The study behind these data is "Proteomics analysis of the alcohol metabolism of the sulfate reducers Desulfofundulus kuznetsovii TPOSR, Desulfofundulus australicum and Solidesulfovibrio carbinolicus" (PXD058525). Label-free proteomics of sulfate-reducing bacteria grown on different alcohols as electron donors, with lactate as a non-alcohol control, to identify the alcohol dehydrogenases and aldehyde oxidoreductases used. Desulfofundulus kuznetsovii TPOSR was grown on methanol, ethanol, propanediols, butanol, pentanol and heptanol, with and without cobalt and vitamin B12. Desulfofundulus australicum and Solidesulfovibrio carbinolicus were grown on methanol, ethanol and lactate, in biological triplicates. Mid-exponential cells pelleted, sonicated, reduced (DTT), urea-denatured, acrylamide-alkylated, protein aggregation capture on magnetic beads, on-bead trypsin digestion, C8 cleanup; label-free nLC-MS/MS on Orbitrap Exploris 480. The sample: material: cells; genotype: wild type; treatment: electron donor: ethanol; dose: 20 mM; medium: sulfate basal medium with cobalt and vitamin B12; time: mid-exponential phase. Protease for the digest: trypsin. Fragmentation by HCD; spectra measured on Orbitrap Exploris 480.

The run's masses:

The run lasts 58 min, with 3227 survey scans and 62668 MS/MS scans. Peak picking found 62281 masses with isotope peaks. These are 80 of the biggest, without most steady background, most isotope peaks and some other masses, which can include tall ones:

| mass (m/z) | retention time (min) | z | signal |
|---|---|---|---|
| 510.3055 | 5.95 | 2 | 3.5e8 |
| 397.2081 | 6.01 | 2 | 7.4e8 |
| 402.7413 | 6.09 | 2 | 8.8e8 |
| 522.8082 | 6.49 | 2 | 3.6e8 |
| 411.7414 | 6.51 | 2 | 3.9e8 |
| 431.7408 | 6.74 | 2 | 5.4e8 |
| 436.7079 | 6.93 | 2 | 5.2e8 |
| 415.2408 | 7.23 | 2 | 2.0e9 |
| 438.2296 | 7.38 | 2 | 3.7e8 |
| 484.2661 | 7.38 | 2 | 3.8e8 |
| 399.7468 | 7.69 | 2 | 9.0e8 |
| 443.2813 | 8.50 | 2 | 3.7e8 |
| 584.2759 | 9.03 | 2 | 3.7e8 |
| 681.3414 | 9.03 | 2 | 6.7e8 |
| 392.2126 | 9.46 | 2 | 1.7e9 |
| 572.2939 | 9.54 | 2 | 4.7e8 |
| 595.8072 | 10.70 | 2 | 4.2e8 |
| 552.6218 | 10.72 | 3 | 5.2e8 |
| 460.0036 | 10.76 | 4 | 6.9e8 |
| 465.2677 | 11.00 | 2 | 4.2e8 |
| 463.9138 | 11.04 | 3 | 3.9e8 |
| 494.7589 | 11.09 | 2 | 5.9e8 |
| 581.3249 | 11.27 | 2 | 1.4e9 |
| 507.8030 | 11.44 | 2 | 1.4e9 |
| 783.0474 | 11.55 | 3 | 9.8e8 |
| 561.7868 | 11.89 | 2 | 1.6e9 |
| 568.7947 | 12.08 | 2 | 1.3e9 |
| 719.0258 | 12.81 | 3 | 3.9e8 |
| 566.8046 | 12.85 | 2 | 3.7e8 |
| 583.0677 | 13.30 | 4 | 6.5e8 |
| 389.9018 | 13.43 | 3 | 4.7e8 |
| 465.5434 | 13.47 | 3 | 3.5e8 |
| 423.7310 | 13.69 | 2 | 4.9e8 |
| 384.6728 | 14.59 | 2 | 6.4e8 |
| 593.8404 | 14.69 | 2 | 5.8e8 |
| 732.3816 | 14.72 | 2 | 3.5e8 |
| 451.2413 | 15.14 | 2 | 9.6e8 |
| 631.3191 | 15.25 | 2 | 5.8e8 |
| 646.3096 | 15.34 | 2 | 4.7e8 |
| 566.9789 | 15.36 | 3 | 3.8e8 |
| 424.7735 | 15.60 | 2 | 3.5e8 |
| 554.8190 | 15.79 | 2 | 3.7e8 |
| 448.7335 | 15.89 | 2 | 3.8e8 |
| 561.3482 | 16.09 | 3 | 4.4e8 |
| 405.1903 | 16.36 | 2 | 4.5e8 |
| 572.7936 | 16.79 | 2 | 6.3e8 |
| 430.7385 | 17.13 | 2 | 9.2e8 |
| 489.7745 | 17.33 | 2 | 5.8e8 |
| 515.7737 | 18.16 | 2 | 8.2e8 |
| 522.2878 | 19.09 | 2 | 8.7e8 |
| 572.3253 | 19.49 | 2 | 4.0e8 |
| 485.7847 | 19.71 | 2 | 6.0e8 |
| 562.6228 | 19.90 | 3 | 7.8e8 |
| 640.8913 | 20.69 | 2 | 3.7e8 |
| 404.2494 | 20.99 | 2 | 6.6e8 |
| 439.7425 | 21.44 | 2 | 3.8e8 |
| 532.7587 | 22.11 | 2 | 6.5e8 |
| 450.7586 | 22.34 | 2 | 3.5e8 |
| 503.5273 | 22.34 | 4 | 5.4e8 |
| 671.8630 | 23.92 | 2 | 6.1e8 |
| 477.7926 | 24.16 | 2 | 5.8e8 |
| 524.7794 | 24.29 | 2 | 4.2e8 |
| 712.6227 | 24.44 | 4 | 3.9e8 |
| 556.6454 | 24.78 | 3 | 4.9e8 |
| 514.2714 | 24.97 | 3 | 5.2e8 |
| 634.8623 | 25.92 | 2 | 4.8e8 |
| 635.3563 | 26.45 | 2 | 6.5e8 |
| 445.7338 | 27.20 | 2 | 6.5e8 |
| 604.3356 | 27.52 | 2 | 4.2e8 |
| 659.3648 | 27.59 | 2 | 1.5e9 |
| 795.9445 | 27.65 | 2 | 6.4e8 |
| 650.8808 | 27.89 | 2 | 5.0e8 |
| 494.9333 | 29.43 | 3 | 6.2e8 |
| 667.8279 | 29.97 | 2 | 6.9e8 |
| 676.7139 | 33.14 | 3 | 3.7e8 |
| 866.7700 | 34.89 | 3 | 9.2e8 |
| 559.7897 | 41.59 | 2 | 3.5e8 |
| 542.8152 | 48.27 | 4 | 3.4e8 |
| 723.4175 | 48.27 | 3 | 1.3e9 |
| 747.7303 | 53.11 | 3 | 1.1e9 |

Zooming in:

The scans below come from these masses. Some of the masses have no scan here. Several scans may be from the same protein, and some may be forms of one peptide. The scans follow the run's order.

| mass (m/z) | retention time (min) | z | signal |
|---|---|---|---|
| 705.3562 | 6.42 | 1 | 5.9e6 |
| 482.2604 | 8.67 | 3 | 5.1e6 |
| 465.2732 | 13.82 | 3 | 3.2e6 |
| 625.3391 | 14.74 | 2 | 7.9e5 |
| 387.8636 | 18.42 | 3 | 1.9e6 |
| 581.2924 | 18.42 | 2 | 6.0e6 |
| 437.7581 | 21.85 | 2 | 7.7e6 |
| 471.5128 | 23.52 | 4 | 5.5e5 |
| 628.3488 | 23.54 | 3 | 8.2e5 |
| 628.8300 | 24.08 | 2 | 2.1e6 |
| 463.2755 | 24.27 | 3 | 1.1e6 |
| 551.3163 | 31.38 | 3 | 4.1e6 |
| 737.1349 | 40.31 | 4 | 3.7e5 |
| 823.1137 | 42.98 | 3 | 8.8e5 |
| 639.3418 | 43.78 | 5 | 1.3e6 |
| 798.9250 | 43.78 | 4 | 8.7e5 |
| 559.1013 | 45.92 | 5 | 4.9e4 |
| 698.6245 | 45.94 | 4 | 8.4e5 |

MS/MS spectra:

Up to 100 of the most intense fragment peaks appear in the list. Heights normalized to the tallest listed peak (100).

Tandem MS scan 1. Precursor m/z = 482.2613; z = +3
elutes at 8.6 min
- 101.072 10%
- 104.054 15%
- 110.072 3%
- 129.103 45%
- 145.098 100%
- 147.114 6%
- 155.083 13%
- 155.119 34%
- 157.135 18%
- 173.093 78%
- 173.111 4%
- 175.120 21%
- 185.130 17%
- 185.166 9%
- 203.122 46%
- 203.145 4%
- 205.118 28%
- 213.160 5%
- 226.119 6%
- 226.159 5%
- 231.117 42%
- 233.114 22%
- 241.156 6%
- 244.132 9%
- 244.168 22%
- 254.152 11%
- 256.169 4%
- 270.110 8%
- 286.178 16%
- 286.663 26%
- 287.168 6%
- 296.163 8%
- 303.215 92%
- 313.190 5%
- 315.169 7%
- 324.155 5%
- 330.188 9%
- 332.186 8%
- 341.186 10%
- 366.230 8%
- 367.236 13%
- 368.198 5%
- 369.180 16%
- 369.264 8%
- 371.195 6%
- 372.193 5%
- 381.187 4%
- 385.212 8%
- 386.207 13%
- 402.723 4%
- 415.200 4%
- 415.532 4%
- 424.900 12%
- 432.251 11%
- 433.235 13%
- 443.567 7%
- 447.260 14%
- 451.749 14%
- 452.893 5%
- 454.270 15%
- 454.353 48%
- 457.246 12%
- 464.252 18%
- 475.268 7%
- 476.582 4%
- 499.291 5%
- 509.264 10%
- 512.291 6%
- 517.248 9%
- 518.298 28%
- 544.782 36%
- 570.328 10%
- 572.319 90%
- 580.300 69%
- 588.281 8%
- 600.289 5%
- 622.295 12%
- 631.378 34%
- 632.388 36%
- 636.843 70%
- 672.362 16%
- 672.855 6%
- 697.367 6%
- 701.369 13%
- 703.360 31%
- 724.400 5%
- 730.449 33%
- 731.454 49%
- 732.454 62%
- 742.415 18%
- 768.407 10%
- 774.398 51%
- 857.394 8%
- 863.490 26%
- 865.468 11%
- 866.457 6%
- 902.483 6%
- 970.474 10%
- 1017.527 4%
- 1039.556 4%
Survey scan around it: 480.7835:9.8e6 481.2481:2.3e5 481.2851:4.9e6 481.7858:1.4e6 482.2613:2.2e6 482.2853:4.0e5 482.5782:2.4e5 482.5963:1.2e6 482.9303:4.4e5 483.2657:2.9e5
Fragment matches: y1 at 175.12 | y2 at 303.22 | y4 at 475.27 | y5 at 572.32 | y5^2 at 286.66 | y6 at 703.36 | y7 at 774.40 | y8^2 at 451.75 | y9 at 1017.53 | y9^2 at 509.26 | y10^2 at 544.78 | y11^2 at 580.30 | y12^2 at 636.84 | y12^3 at 424.90 | y13^2 at 672.36 | b2 at 173.09 | b3 at 286.18 | b8 at 742.42 | b2-H2O at 155.08 | b8-H2O at 724.40 | a2 at 145.10 | precursor-NH3^3 at 476.58 | internal AL-CO at 157.14 | internal AL at 185.13 | internal DK at 244.13 | internal PGD at 270.11 | internal ADK at 315.17 | internal LAAD at 371.20 | internal AADK at 386.21 | Imm-M at 104.05
Top candidate: TALAADKAMPGDKR
Assignment confidence: almost certain, 99%
From: Uncharacterized protein (C3Y92_07960, A0A4P6HPR6, Solidesulfovibrio carbinolicus)
Probable co-eluting peptide: VMVIAGKDK (2+), giving y1 at 147.11 | b2 at 231.12 | b3 at 330.19 | y4 at 447.26 | y5 at 518.30 | y6 at 631.38 | y7 at 730.45

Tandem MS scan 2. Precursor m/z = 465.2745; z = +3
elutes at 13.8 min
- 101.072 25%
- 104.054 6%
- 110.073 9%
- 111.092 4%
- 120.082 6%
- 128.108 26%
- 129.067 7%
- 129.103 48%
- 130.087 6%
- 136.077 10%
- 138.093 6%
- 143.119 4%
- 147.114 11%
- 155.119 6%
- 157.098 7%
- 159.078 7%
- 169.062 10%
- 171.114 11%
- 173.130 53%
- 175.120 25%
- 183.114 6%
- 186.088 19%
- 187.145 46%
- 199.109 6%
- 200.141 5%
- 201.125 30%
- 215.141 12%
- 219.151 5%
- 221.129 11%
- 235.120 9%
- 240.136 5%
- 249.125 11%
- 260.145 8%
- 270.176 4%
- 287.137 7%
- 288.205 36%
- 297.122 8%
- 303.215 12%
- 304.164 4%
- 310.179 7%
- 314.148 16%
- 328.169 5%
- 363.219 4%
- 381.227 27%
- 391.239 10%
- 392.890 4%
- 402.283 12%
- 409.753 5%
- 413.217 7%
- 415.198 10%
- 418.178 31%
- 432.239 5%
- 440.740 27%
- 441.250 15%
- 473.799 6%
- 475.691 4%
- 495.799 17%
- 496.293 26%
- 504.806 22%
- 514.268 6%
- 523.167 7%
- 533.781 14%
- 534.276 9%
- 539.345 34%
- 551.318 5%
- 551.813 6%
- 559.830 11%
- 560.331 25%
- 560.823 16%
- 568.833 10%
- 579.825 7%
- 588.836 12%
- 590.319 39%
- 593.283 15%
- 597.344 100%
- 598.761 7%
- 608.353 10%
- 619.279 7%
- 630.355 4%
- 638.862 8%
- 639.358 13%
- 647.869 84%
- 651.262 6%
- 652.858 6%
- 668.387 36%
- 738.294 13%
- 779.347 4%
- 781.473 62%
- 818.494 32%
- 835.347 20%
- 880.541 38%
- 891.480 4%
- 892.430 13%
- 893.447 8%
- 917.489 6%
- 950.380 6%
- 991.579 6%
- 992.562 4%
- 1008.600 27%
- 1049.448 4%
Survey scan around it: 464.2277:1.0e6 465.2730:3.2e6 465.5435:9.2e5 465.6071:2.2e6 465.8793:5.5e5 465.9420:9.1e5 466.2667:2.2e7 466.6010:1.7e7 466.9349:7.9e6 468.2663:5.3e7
Fragment matches: y1 at 175.12 | y2 at 303.22 | y3 at 402.28 | y4 at 539.35 | y4^2 at 270.18 | y5 at 668.39 | y6 at 781.47 | y6^2 at 391.24 | y7 at 880.54 | y8 at 1008.60 | y8^2 at 504.81 | y9^2 at 568.83 | y10^2 at 597.34 | y11^2 at 647.87 | b2 at 201.13 | b5 at 514.27 | y8-NH3 at 991.58 | y8-H2O^2 at 495.80 | y8-NH3^2 at 496.29 | y9-H2O^2 at 559.83 | y10-NH3^2 at 588.84 | y11-H2O^2 at 638.86 | y11-NH3^2 at 639.36 | b2-H2O at 183.11 | b3-H2O at 240.14 | a2 at 173.13 | internal TG at 159.08 | internal GQ at 186.09 | internal TGQ at 287.14 | internal GQQ at 314.15 | internal GQQV at 413.22 | internal TGQQ at 415.20 | Imm-Q at 101.07 | Imm-H at 110.07
Top candidate: VTGQQVLEHVKR
Assignment confidence: highly likely, 90%
From: Sigma-54-dependent Fis family transcriptional regulator (C3Y92_19785, A0A4P6HPX4, Solidesulfovibrio carbinolicus)

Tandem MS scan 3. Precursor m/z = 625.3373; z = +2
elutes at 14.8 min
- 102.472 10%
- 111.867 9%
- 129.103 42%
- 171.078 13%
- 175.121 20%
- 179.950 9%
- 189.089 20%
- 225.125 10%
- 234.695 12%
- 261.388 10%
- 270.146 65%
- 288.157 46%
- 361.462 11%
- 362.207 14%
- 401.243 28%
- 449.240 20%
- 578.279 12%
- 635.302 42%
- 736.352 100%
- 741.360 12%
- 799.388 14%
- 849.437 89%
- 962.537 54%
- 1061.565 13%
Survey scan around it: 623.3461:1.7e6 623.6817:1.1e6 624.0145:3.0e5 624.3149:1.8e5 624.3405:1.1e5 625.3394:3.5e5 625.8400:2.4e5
Fragment matches: y4 at 362.21 | y5 at 449.24 | y6 at 578.28 | y7 at 635.30 | y8 at 736.35 | y9 at 849.44 | y10 at 962.54 | b2 at 189.09 | b3 at 288.16 | b4 at 401.24 | y1-H2O at 129.10 | b2-H2O at 171.08 | b3-H2O at 270.15
Top candidate: STVLITGESGTGK
Assignment confidence: almost certain, 99%
From: Sigma-54-dependent Fis family transcriptional regulator (C3Y92_19785, A0A4P6HPX4, Solidesulfovibrio carbinolicus)

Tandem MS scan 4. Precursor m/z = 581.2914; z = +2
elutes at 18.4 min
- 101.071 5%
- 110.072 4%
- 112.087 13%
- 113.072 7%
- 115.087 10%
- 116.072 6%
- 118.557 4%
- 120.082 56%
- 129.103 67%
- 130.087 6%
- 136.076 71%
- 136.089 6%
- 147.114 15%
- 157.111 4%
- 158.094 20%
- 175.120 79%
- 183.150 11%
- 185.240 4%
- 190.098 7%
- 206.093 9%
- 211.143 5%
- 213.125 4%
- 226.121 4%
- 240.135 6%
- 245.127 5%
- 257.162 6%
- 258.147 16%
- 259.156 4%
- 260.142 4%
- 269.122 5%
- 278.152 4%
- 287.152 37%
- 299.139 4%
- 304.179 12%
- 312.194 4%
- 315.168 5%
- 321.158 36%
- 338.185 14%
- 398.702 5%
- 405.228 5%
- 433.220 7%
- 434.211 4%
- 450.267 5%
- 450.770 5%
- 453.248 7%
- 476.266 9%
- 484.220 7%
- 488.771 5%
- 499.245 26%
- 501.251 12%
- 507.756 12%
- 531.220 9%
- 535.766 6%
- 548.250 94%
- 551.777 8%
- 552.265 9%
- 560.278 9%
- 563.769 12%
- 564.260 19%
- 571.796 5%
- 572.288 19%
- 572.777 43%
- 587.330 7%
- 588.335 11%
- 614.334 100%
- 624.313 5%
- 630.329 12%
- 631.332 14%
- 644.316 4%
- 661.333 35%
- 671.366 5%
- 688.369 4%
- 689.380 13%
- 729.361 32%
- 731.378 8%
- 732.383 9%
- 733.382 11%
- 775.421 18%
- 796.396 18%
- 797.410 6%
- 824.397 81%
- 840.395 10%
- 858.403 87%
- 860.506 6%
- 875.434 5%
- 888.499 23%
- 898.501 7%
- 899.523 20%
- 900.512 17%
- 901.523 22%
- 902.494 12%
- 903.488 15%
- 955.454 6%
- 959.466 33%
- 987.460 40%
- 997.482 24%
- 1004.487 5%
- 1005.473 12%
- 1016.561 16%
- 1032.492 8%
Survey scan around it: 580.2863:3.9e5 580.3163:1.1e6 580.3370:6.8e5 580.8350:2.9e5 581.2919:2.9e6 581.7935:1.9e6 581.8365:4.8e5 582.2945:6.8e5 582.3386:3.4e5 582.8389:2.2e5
Fragment matches: y1 at 175.12 | y2 at 338.19 | y3 at 501.25 | y4 at 614.33 | y5 at 729.36 | y6 at 858.40 | y7^2 at 507.76 | b2 at 304.18 | b3 at 433.22 | b4 at 548.25 | b5 at 661.33 | b6 at 824.40 | b7 at 987.46 | y1-H2O at 157.11 | y1-NH3 at 158.09 | y2-NH3 at 321.16 | y3-NH3 at 484.22 | y6-H2O at 840.40 | y7-NH3 at 997.48 | y7-NH3^2 at 499.25 | b2-NH3 at 287.15 | b4-NH3 at 531.22 | b5-NH3 at 644.32 | a3 at 405.23 | a7 at 959.47 | precursor-H2O^2 at 572.29 | precursor-NH3^2 at 572.78 | Imm-R-NH3 at 112.09 | Imm-F at 120.08 | Imm-Y at 136.08
Top candidate: FREDLYYR
Assignment confidence: almost certain, 99%
From: Sigma-54-dependent Fis family transcriptional regulator (C3Y92_19785, A0A4P6HPX4, Solidesulfovibrio carbinolicus)

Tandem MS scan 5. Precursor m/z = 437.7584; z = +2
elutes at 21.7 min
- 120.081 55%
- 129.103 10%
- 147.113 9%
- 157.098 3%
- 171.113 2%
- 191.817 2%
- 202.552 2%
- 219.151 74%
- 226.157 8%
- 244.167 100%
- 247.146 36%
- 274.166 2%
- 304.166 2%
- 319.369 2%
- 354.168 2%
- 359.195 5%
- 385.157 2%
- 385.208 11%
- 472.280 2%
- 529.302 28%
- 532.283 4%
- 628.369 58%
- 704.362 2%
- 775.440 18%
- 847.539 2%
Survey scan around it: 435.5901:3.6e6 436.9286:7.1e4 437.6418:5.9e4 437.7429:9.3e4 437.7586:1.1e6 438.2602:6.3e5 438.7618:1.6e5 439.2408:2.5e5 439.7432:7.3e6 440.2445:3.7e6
Fragment matches: y1 at 147.11 | y2 at 244.17 | y3 at 359.20 | y4 at 472.28 | y5 at 529.30 | y6 at 628.37 | y7 at 775.44 | b2 at 247.15 | y1-H2O at 129.10 | y2-H2O at 226.16 | a2 at 219.15 | internal VG at 157.10 | internal GL at 171.11 | internal FVG at 304.17 | internal VGLD at 385.21 | Imm-F at 120.08
Top candidate: VFVGLDPK
Assignment confidence: almost certain, 99%
From: Uncharacterized protein (C3Y92_07960, A0A4P6HPR6, Solidesulfovibrio carbinolicus)

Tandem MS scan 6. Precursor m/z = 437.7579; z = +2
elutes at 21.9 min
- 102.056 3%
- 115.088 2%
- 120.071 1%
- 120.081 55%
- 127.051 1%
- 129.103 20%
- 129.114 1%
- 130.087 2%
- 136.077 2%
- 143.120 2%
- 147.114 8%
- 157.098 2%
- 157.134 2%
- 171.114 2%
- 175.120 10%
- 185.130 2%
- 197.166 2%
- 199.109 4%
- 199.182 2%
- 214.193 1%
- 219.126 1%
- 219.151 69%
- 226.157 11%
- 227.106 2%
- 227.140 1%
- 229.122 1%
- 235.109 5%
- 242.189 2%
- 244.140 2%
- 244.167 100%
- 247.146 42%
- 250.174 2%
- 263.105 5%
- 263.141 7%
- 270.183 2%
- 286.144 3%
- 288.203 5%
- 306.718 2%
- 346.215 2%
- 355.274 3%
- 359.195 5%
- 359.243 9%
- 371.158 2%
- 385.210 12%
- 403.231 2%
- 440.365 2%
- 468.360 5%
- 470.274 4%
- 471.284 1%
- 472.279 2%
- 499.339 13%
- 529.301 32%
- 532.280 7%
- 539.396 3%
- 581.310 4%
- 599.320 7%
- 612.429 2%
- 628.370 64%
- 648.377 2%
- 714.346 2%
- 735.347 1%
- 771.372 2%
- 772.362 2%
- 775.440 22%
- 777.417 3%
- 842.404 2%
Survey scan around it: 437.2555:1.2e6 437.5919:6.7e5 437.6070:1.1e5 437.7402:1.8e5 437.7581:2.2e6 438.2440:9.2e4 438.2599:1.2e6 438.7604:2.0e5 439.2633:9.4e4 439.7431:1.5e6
Same precursor as scan 5 and at about the same time. The peaks in common include that scan's b2, y1, y2, y3, y4, y5, y6 and y7.
Fragment matches: y1 at 147.11 | y2 at 244.17 | y3 at 359.20 | y4 at 472.28 | y5 at 529.30 | y6 at 628.37 | y7 at 775.44 | b2 at 247.15 | b3 at 346.22 | y1-H2O at 129.10 | y1-NH3 at 130.09 | y2-H2O at 226.16 | y2-NH3 at 227.14 | a2 at 219.15 | internal GL-CO at 143.12 | internal VG at 157.10 | internal GL at 171.11 | internal VGL at 270.18 | internal GLD at 286.14 | internal VGLD at 385.21 | Imm-F at 120.08
Top candidate: VFVGLDPK
Assignment confidence: almost certain, 99%
From: Uncharacterized protein (C3Y92_07960, A0A4P6HPR6, Solidesulfovibrio carbinolicus)

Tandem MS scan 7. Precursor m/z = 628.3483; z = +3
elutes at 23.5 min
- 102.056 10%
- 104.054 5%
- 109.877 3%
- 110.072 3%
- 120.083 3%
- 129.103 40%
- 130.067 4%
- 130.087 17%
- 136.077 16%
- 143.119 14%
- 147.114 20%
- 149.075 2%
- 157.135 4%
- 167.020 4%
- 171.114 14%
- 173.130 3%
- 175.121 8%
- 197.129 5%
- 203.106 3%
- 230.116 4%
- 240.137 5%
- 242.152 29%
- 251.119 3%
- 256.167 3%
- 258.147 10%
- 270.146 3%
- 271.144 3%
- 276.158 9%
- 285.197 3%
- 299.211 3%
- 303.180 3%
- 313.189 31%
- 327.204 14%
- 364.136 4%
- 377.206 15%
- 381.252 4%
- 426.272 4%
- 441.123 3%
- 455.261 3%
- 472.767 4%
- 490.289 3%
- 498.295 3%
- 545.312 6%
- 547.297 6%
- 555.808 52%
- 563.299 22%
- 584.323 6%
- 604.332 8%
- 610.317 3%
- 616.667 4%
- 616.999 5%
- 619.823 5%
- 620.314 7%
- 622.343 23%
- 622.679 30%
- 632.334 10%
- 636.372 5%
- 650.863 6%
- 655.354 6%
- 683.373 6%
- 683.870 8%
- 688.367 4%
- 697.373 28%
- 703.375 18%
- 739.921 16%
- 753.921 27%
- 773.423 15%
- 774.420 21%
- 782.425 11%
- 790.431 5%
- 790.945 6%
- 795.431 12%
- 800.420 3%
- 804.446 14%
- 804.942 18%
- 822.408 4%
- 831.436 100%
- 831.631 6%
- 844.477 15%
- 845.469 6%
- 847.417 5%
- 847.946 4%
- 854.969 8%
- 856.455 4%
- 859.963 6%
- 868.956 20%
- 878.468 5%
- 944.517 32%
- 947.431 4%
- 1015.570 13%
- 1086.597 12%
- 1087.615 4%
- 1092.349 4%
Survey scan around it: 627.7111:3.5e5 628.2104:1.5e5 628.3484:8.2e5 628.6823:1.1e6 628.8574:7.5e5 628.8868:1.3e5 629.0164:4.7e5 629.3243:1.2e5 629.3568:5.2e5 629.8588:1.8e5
Fragment matches: y1 at 147.11 | y2 at 276.16 | y3 at 377.21 | y4 at 490.29 | y6 at 773.42 | b5 at 584.32 | b6 at 655.35 | b9^2 at 498.30 | b10^2 at 555.81 | b11^2 at 604.33 | b12^2 at 697.37 | b13^2 at 753.92 | b14^2 at 804.45 | b15^2 at 868.96 | y1-H2O at 129.10 | y1-NH3 at 130.09 | y2-H2O at 258.15 | y2-NH3^2 at 130.07 | y14-H2O^2 at 790.95 | b10-NH3^2 at 547.30 | b12-H2O^2 at 688.37 | b14-H2O^2 at 795.43 | b15-H2O^2 at 859.96 | precursor-H2O^3 at 622.34 | precursor-NH3^3 at 622.68 | internal ALA at 256.17 | Imm-E at 102.06 | b14^2 iso1 at 804.94
Top candidate: QRAVEALARDPWLTEK
Assignment confidence: almost certain, 99%
From: Uncharacterized protein (C3Y92_07960, A0A4P6HPR6, Solidesulfovibrio carbinolicus)

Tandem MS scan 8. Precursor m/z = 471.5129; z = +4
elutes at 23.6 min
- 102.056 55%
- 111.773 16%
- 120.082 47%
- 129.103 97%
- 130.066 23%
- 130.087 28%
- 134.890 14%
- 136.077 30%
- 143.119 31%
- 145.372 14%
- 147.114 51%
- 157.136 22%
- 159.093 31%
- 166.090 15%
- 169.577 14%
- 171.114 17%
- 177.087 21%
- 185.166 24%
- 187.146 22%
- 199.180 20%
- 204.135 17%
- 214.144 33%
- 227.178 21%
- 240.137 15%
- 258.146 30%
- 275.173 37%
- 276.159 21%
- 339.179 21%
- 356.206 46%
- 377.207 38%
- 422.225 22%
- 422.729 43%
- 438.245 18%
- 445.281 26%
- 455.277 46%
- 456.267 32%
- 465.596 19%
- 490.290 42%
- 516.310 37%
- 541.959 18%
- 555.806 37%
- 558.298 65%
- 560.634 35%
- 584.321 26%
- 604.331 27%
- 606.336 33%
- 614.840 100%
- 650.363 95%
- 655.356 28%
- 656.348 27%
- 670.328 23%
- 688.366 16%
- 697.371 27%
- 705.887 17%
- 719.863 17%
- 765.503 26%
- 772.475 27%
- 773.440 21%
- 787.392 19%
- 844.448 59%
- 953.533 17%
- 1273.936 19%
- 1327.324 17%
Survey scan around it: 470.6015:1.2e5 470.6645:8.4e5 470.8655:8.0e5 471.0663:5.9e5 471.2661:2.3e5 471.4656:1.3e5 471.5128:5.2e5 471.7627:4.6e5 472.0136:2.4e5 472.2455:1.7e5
The same neutral mass as scan 7, at another charge and at about the same time. The peaks in common include scan 7's b6, b10^2, b11^2, b12^2, y1, y2, y3 and y4.
Fragment matches: y1 at 147.11 | y2 at 276.16 | y3 at 377.21 | y4 at 490.29 | y9^2 at 558.30 | y10^2 at 614.84 | y11^2 at 650.36 | b3 at 356.21 | b4 at 455.28 | b5 at 584.32 | b6 at 655.36 | b10^2 at 555.81 | b11^2 at 604.33 | b12^2 at 697.37 | y1-H2O at 129.10 | y1-NH3 at 130.09 | y2-H2O at 258.15 | y2-NH3^2 at 130.07 | y10-NH3^2 at 606.34 | y12-H2O^2 at 705.89 | b3-NH3 at 339.18 | b4-NH3 at 438.25 | b12-H2O^2 at 688.37 | internal AV-CO at 143.12 | internal AV at 171.11 | Imm-E at 102.06 | Imm-W at 159.09
Top candidate: QRAVEALARDPWLTEK
Assignment confidence: almost certain, 99%
From: Uncharacterized protein (C3Y92_07960, A0A4P6HPR6, Solidesulfovibrio carbinolicus)

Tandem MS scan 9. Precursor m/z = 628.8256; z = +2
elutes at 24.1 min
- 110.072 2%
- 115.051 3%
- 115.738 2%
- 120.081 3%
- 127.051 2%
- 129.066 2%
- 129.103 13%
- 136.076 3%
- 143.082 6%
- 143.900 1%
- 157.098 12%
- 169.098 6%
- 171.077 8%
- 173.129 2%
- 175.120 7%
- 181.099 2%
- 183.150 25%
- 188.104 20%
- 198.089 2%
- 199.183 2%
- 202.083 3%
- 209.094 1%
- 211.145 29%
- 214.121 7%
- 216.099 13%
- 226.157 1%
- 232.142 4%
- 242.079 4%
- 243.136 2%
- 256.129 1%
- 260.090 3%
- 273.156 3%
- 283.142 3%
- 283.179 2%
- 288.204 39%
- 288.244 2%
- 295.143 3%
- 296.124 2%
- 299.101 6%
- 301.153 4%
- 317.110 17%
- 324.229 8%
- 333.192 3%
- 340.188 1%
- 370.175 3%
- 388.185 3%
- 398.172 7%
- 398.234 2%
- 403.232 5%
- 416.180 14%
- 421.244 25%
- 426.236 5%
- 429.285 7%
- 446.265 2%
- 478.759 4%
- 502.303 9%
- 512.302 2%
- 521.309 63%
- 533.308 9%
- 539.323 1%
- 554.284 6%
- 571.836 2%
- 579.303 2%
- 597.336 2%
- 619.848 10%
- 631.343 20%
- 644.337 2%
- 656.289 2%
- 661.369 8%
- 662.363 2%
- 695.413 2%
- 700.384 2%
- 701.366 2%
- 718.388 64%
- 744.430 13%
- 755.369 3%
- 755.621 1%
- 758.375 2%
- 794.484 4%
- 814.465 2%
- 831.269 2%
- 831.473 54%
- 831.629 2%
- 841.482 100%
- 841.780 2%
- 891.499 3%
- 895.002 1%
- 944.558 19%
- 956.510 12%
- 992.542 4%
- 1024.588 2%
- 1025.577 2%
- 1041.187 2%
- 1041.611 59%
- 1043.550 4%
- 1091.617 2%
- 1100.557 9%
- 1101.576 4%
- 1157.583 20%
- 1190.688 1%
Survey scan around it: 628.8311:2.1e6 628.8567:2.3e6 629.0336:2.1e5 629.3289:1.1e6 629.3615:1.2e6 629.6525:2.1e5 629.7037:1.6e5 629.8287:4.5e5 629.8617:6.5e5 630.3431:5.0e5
Fragment matches: y1 at 175.12 | y2 at 288.20 | y3 at 403.23 | y4 at 502.30 | y5 at 631.34 | y6 at 744.43 | y7 at 841.48 | y7^2 at 421.24 | y8 at 956.51 | y8^2 at 478.76 | y9 at 1043.55 | y10 at 1100.56 | y11 at 1157.58 | y11^2 at 579.30 | b2 at 157.10 | b3 at 214.12 | b4 at 301.15 | b5 at 416.18 | b8 at 755.37 | b4-H2O at 283.14 | b5-H2O at 398.17 | a2 at 129.10 | a4 at 273.16 | a5 at 388.19 | internal GGS at 202.08 | internal GSD-H2O at 242.08 | internal GSD at 260.09 | internal GGSD at 317.11 | internal PIE at 340.19 | internal PIEVD at 554.28
Top candidate: VGGSDPIEVDIR
Assignment confidence: highly likely, 90%
From: Sigma-54-dependent Fis family transcriptional regulator (C3Y92_19785, A0A4P6HPX4, Solidesulfovibrio carbinolicus)
Probable co-eluting peptide: NTPLLGQSLTGR (2+), giving b2 at 216.10 | y2 at 232.14 | y3 at 333.19 | b4 at 426.24 | y5 at 533.31 | b5 at 539.32 | y6 at 661.37 | y7 at 718.39 | y8 at 831.47 | y9 at 944.56 | y10 at 1041.61

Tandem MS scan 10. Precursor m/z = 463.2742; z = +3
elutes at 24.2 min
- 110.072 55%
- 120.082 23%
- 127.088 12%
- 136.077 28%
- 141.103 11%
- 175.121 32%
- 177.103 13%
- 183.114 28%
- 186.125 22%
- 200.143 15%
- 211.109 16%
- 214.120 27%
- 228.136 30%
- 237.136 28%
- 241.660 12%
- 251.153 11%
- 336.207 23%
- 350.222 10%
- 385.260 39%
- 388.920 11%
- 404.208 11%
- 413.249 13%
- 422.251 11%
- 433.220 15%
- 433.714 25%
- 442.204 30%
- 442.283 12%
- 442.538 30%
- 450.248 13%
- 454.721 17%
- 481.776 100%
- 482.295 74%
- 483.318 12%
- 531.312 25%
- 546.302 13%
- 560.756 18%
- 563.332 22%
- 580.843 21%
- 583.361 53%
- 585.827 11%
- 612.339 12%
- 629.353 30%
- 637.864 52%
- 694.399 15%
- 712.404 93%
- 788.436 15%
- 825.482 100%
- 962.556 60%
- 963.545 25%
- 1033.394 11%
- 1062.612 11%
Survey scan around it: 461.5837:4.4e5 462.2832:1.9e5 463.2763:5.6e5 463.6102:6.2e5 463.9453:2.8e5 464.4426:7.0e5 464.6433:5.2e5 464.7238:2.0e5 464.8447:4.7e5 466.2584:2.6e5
Fragment matches: y1 at 175.12 | y3 at 385.26 | y4^2 at 241.66 | y5 at 583.36 | y6 at 712.40 | y7 at 825.48 | y7^2 at 413.25 | y8 at 962.56 | y8^2 at 481.78 | y9^2 at 531.31 | y10^2 at 580.84 | y11^2 at 637.86 | b2 at 228.14 | b5 at 563.33 | y6-H2O at 694.40 | y11-NH3^2 at 629.35 | b2-NH3 at 211.11 | b5-NH3 at 546.30 | b7-NH3 at 788.44 | a2 at 200.14 | internal NV-CO at 186.13 | internal NV at 214.12 | internal VH at 237.14 | internal HI at 251.15 | internal VVH at 336.21 | internal VHI at 350.22 | internal NVVH at 450.25 | Imm-H at 110.07
Top candidate: LNVVHIETPPLR
Assignment confidence: almost certain, 99%
From: Sigma-54-dependent Fis family transcriptional regulator (C3Y92_19785, A0A4P6HPX4, Solidesulfovibrio carbinolicus)

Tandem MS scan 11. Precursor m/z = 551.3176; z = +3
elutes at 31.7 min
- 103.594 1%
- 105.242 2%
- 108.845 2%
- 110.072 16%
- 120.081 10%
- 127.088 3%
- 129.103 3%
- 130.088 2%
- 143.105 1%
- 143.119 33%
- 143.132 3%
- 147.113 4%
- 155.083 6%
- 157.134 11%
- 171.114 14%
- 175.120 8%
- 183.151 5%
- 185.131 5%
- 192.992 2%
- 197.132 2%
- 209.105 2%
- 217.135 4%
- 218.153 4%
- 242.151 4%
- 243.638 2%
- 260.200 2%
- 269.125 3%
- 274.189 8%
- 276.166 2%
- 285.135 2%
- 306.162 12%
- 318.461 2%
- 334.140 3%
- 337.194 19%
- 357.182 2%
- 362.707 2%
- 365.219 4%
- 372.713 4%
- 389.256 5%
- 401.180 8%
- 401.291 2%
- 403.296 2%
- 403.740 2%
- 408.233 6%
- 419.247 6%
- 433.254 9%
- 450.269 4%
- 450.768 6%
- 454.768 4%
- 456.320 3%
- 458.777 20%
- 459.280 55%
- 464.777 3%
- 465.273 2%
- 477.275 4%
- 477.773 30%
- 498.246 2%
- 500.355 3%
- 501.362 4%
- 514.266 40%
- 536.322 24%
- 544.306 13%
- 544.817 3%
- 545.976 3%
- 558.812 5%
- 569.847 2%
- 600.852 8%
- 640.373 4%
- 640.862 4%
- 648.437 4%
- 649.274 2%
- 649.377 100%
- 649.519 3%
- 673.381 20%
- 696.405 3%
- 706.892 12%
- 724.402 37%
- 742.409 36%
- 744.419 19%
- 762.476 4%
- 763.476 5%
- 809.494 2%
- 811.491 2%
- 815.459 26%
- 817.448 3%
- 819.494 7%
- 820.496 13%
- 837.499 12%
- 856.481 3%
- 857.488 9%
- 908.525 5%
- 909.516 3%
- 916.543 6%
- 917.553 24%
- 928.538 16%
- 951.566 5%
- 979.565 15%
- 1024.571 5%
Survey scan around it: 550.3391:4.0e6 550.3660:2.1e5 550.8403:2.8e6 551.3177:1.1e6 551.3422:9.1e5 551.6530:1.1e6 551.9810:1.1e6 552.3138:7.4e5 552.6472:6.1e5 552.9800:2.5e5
Fragment matches: y1 at 175.12 | y2 at 276.17 | y3 at 389.26 | y4 at 536.32 | y5 at 673.38 | y5^2 at 337.19 | y6 at 744.42 | y6^2 at 372.71 | y7 at 815.46 | y7^2 at 408.23 | y8 at 928.54 | y8^2 at 464.78 | y10^2 at 569.85 | b3 at 401.18 | b4 at 514.27 | b5^2 at 306.16 | b6 at 724.40 | b6^2 at 362.71 | b7 at 837.50 | b7^2 at 419.25 | b8 at 908.53 | b8^2 at 454.77 | b9 at 979.57 | b10^2 at 558.81 | b2-NH3 at 269.13 | a6 at 696.41 | a7 at 809.49 | a9 at 951.57 | Imm-H at 110.07 | Imm-F at 120.08
Top candidate: REDIPILAAHFLTR
Assignment confidence: almost certain, 99%
From: Sigma-54-dependent Fis family transcriptional regulator (C3Y92_19785, A0A4P6HPX4, Solidesulfovibrio carbinolicus)

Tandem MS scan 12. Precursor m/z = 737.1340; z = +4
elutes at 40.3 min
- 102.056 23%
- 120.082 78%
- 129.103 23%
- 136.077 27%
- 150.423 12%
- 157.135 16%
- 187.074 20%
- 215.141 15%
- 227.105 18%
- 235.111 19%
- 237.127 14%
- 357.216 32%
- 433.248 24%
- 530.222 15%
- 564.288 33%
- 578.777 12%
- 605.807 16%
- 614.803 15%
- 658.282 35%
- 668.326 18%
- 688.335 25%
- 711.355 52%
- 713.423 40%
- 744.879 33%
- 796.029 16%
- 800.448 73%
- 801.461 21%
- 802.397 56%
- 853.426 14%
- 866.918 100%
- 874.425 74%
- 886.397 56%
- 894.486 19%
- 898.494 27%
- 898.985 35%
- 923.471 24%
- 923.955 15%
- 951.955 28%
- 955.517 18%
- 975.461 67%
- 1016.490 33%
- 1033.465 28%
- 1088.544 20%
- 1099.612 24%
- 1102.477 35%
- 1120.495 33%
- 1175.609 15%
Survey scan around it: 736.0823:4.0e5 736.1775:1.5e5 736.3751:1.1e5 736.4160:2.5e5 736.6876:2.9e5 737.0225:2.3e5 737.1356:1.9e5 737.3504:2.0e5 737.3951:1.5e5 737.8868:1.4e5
Fragment matches: y6 at 713.42 | y6^2 at 357.22 | y7 at 800.45 | y10 at 1099.61 | b11^2 at 614.80 | b12^2 at 688.34 | b13^2 at 744.88 | b14^2 at 802.40 | b15^2 at 866.92 | b17^2 at 951.96 | b18^2 at 1016.49 | y1-H2O at 129.10 | Imm-E at 102.06 | Imm-F at 120.08
Top candidate: GRFEMAHQGTIFLDEIGELSPELQVK at M+1
Assignment confidence: highly likely, 90%
From: Sigma-54-dependent Fis family transcriptional regulator (C3Y92_19785, A0A4P6HPX4, Solidesulfovibrio carbinolicus)

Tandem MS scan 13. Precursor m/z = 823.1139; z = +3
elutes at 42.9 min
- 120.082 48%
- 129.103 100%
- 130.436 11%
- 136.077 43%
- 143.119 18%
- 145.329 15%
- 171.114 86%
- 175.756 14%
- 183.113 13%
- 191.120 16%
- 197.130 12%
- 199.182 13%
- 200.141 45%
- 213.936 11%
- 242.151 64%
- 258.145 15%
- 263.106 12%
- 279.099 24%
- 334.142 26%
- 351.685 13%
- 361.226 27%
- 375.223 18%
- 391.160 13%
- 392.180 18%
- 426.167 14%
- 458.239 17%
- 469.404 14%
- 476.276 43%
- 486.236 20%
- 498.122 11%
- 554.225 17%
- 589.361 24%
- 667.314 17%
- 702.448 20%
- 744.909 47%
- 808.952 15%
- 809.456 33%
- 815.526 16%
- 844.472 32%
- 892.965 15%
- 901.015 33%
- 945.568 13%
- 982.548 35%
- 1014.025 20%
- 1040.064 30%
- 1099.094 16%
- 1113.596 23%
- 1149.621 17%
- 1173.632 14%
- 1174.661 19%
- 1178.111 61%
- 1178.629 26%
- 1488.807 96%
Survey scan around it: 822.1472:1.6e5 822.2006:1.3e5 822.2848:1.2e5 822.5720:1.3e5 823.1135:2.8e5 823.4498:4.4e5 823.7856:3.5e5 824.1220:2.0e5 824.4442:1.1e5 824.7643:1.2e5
Fragment matches: y3 at 375.22 | y4 at 476.28 | y5 at 589.36 | y6 at 702.45 | y7 at 815.53 | y10 at 1173.63 | y13 at 1488.81 | y13^2 at 744.91 | y14^2 at 808.95 | y15^2 at 844.47 | y16^2 at 901.02 | y17^2 at 982.55 | y18^2 at 1040.06 | y19^2 at 1113.60 | b2 at 171.11 | b3 at 242.15 | b6 at 667.31 | y1-H2O at 129.10 | y2-H2O at 258.15 | b5-H2O at 486.24 | a2 at 143.12 | internal AK at 200.14 | internal FD at 263.11 | internal DY at 279.10 | internal AFD at 334.14 | internal FDY at 426.17 | Imm-F at 120.08 | Imm-Y at 136.08
Top candidate: IGAFDYIAKPFANDELLLTVEK
Assignment confidence: almost certain, 99%
From: Sigma-54-dependent Fis family transcriptional regulator (C3Y92_19785, A0A4P6HPX4, Solidesulfovibrio carbinolicus)

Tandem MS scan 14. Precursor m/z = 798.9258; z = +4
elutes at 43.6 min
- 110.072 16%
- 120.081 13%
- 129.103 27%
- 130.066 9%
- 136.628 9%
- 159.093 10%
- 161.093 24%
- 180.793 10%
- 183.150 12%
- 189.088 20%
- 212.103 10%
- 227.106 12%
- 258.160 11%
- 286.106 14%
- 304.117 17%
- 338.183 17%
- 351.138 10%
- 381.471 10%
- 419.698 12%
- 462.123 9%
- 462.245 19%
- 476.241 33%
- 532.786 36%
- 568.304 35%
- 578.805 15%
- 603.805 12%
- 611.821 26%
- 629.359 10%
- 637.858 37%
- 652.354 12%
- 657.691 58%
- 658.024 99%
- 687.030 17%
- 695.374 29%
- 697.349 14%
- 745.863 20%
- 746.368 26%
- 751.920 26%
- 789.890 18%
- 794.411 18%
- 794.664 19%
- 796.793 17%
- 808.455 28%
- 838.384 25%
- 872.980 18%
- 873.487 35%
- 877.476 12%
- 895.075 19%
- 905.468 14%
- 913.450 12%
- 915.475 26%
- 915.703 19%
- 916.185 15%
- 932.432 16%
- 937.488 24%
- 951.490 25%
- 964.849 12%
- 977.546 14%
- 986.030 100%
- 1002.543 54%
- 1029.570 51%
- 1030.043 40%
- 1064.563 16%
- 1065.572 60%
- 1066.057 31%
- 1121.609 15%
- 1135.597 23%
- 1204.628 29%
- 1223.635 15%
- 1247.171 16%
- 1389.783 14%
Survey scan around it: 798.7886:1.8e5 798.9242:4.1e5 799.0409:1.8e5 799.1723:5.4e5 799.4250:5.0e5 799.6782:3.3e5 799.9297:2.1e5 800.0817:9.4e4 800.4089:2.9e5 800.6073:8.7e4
Fragment matches: y8 at 905.47 | y12^2 at 637.86 | y13^2 at 695.37 | y14^2 at 751.92 | y15^2 at 808.46 | y16^2 at 872.98 | y17^2 at 937.49 | y18^2 at 986.03 | y18^3 at 657.69 | y21^2 at 1121.61 | b2 at 189.09 | b3 at 304.12 | b7 at 838.38 | b7^2 at 419.70 | b8 at 951.49 | b8^2 at 476.24 | b9 at 1064.56 | b9^2 at 532.79 | b10 at 1135.60 | b10^2 at 568.30 | b11^2 at 611.82 | y1-H2O at 129.10 | y12-NH3^2 at 629.36 | b3-H2O at 286.11 | b11-H2O at 1204.63 | a2 at 161.09 | precursor-H2O^4 at 794.41 | precursor-NH3^4 at 794.66 | internal PE at 227.11 | internal PEELLD at 697.35 | Imm-H at 110.07 | Imm-F at 120.08 | y18^3 iso1 at 658.02 | y16^2 iso1 at 873.49
Top candidate: TSDFLHHLLASPEELLDAGLKESLRSEGK
Assignment confidence: almost certain, 99%
From: Uncharacterized protein (C3Y92_07960, A0A4P6HPR6, Solidesulfovibrio carbinolicus)

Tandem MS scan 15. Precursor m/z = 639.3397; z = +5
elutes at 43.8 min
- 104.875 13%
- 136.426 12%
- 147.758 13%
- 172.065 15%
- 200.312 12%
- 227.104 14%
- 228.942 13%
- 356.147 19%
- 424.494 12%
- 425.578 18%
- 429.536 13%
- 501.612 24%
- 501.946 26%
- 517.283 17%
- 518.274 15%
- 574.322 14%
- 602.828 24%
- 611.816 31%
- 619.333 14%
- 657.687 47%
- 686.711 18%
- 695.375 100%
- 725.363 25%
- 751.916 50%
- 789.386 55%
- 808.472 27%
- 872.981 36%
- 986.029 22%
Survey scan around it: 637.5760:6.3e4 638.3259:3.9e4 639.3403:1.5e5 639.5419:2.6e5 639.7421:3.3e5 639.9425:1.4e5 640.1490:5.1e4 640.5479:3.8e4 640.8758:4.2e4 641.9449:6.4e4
The same neutral mass as scan 14, in a different charge state and at about the same time. Shared peaks include that scan's b11^2, y13^2, y14^2, y16^2, y18^2 and y18^3.
Fragment matches: y9^2 at 517.28 | y12^3 at 425.58 | y13^2 at 695.38 | y14^2 at 751.92 | y14^3 at 501.61 | y16^2 at 872.98 | y18^2 at 986.03 | y18^3 at 657.69 | b11^2 at 611.82 | b14^2 at 789.39 | internal PE at 227.10 | internal PEE at 356.15 | y14^3 iso1 at 501.95
Top candidate: TSDFLHHLLASPEELLDAGLKESLRSEGK
Assignment confidence: highly likely, 90%
From: Uncharacterized protein (C3Y92_07960, A0A4P6HPR6, Solidesulfovibrio carbinolicus)

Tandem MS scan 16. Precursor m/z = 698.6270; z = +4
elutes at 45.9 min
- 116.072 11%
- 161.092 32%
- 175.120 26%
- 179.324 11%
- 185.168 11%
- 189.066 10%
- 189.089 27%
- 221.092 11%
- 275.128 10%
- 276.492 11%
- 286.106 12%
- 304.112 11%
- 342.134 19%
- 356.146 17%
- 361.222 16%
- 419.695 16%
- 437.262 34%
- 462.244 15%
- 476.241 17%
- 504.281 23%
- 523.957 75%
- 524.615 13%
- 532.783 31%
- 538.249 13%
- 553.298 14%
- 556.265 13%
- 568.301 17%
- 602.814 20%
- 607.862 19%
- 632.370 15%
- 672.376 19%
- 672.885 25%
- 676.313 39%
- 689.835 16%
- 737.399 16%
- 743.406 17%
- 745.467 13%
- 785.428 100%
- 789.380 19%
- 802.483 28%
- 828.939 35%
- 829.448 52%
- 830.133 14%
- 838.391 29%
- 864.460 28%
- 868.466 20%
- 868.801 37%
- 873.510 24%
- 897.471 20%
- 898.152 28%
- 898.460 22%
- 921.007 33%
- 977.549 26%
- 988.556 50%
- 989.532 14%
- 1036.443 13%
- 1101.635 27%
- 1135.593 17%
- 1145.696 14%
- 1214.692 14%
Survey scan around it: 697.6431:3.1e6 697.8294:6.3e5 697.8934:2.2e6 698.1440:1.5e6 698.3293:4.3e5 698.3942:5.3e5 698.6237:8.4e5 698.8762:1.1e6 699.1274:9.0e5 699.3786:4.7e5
Relative to scan 15, this peptide measures about 401.18 Da lighter. The peaks in common include scan 15's b14^2. Moved by the same mass, divided by the ion's charge: that scan's y16^2 to 672.38 (y12^2 here), y18^2 to 785.43 (y14^2 here), y18^3 to 523.96 (y14^3 here).
Fragment matches: y1 at 175.12 | y4 at 504.28 | y5 at 632.37 | y6 at 745.47 | y7 at 802.48 | y8 at 873.51 | y8^2 at 437.26 | y9 at 988.56 | y10 at 1101.64 | y11 at 1214.69 | y11^2 at 607.86 | y12^2 at 672.38 | y14^2 at 785.43 | y14^3 at 523.96 | y15^2 at 828.94 | y16^2 at 864.46 | y17^2 at 921.01 | y18^2 at 977.55 | y20^3 at 743.41 | y22^3 at 830.13 | y23^3 at 868.47 | y24^3 at 897.47 | b2 at 189.09 | b3 at 304.11 | b7 at 838.39 | b7^2 at 419.70 | b8^2 at 476.24 | b9^2 at 532.78 | b10 at 1135.59 | b10^2 at 568.30 | b14^2 at 789.38 | b3-H2O at 286.11 | b11-H2O^2 at 602.81 | a2 at 161.09 | internal HH at 275.13 | internal PEE at 356.15 | y15^2 iso1 at 829.45 | y23^3 iso1 at 868.80
Top candidate: TSDFLHHLLASPEELLDAGLKESLR
Assignment confidence: almost certain, 99%
From: Uncharacterized protein (C3Y92_07960, A0A4P6HPR6, Solidesulfovibrio carbinolicus)

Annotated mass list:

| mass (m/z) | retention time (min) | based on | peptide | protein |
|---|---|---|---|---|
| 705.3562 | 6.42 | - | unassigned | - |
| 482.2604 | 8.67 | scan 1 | TALAADKAMPGDKR | Uncharacterized protein (A0A4P6HPR6) |
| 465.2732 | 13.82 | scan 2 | VTGQQVLEHVKR | Sigma-54-dependent Fis family transcriptional regulator (A0A4P6HPX4) |
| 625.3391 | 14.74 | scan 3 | STVLITGESGTGK | Sigma-54-dependent Fis family transcriptional regulator (A0A4P6HPX4) |
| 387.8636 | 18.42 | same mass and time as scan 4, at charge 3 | FREDLYYR | Sigma-54-dependent Fis family transcriptional regulator (A0A4P6HPX4) |
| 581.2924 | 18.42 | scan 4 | FREDLYYR | Sigma-54-dependent Fis family transcriptional regulator (A0A4P6HPX4) |
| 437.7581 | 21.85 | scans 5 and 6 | VFVGLDPK | Uncharacterized protein (A0A4P6HPR6) |
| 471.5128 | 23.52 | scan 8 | QRAVEALARDPWLTEK | Uncharacterized protein (A0A4P6HPR6) |
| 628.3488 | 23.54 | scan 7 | QRAVEALARDPWLTEK | Uncharacterized protein (A0A4P6HPR6) |
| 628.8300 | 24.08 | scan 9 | VGGSDPIEVDIR | Sigma-54-dependent Fis family transcriptional regulator (A0A4P6HPX4) |
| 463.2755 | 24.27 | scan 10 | LNVVHIETPPLR | Sigma-54-dependent Fis family transcriptional regulator (A0A4P6HPX4) |
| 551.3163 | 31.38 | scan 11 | REDIPILAAHFLTR | Sigma-54-dependent Fis family transcriptional regulator (A0A4P6HPX4) |
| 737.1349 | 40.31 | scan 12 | GRFEMAHQGTIFLDEIGELSPELQVK at M+1 | Sigma-54-dependent Fis family transcriptional regulator (A0A4P6HPX4) |
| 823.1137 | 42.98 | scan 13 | IGAFDYIAKPFANDELLLTVEK | Sigma-54-dependent Fis family transcriptional regulator (A0A4P6HPX4) |
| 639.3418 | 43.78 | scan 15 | TSDFLHHLLASPEELLDAGLKESLRSEGK | Uncharacterized protein (A0A4P6HPR6) |
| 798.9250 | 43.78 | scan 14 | TSDFLHHLLASPEELLDAGLKESLRSEGK | Uncharacterized protein (A0A4P6HPR6) |
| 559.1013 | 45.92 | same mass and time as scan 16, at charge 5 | TSDFLHHLLASPEELLDAGLKESLR | Uncharacterized protein (A0A4P6HPR6) |
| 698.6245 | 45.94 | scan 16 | TSDFLHHLLASPEELLDAGLKESLR | Uncharacterized protein (A0A4P6HPR6) |

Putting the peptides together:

- Scans 1, 5, 6, 7, 8, 14, 15 and 16: 5 peptides of Uncharacterized protein (C3Y92_07960, A0A4P6HPR6, Solidesulfovibrio carbinolicus). These scans cover residues 158-165, 180-193 and 197-241 of its 243 residues.
- Scans 2, 3, 4, 9, 10, 11, 12 and 13: 8 peptides of Sigma-54-dependent Fis family transcriptional regulator (C3Y92_19785, A0A4P6HPX4, Solidesulfovibrio carbinolicus). These scans cover residues 59-70, 95-116, 165-177, 229-254, 267-278, 296-315 and 318-331 of its 457 residues.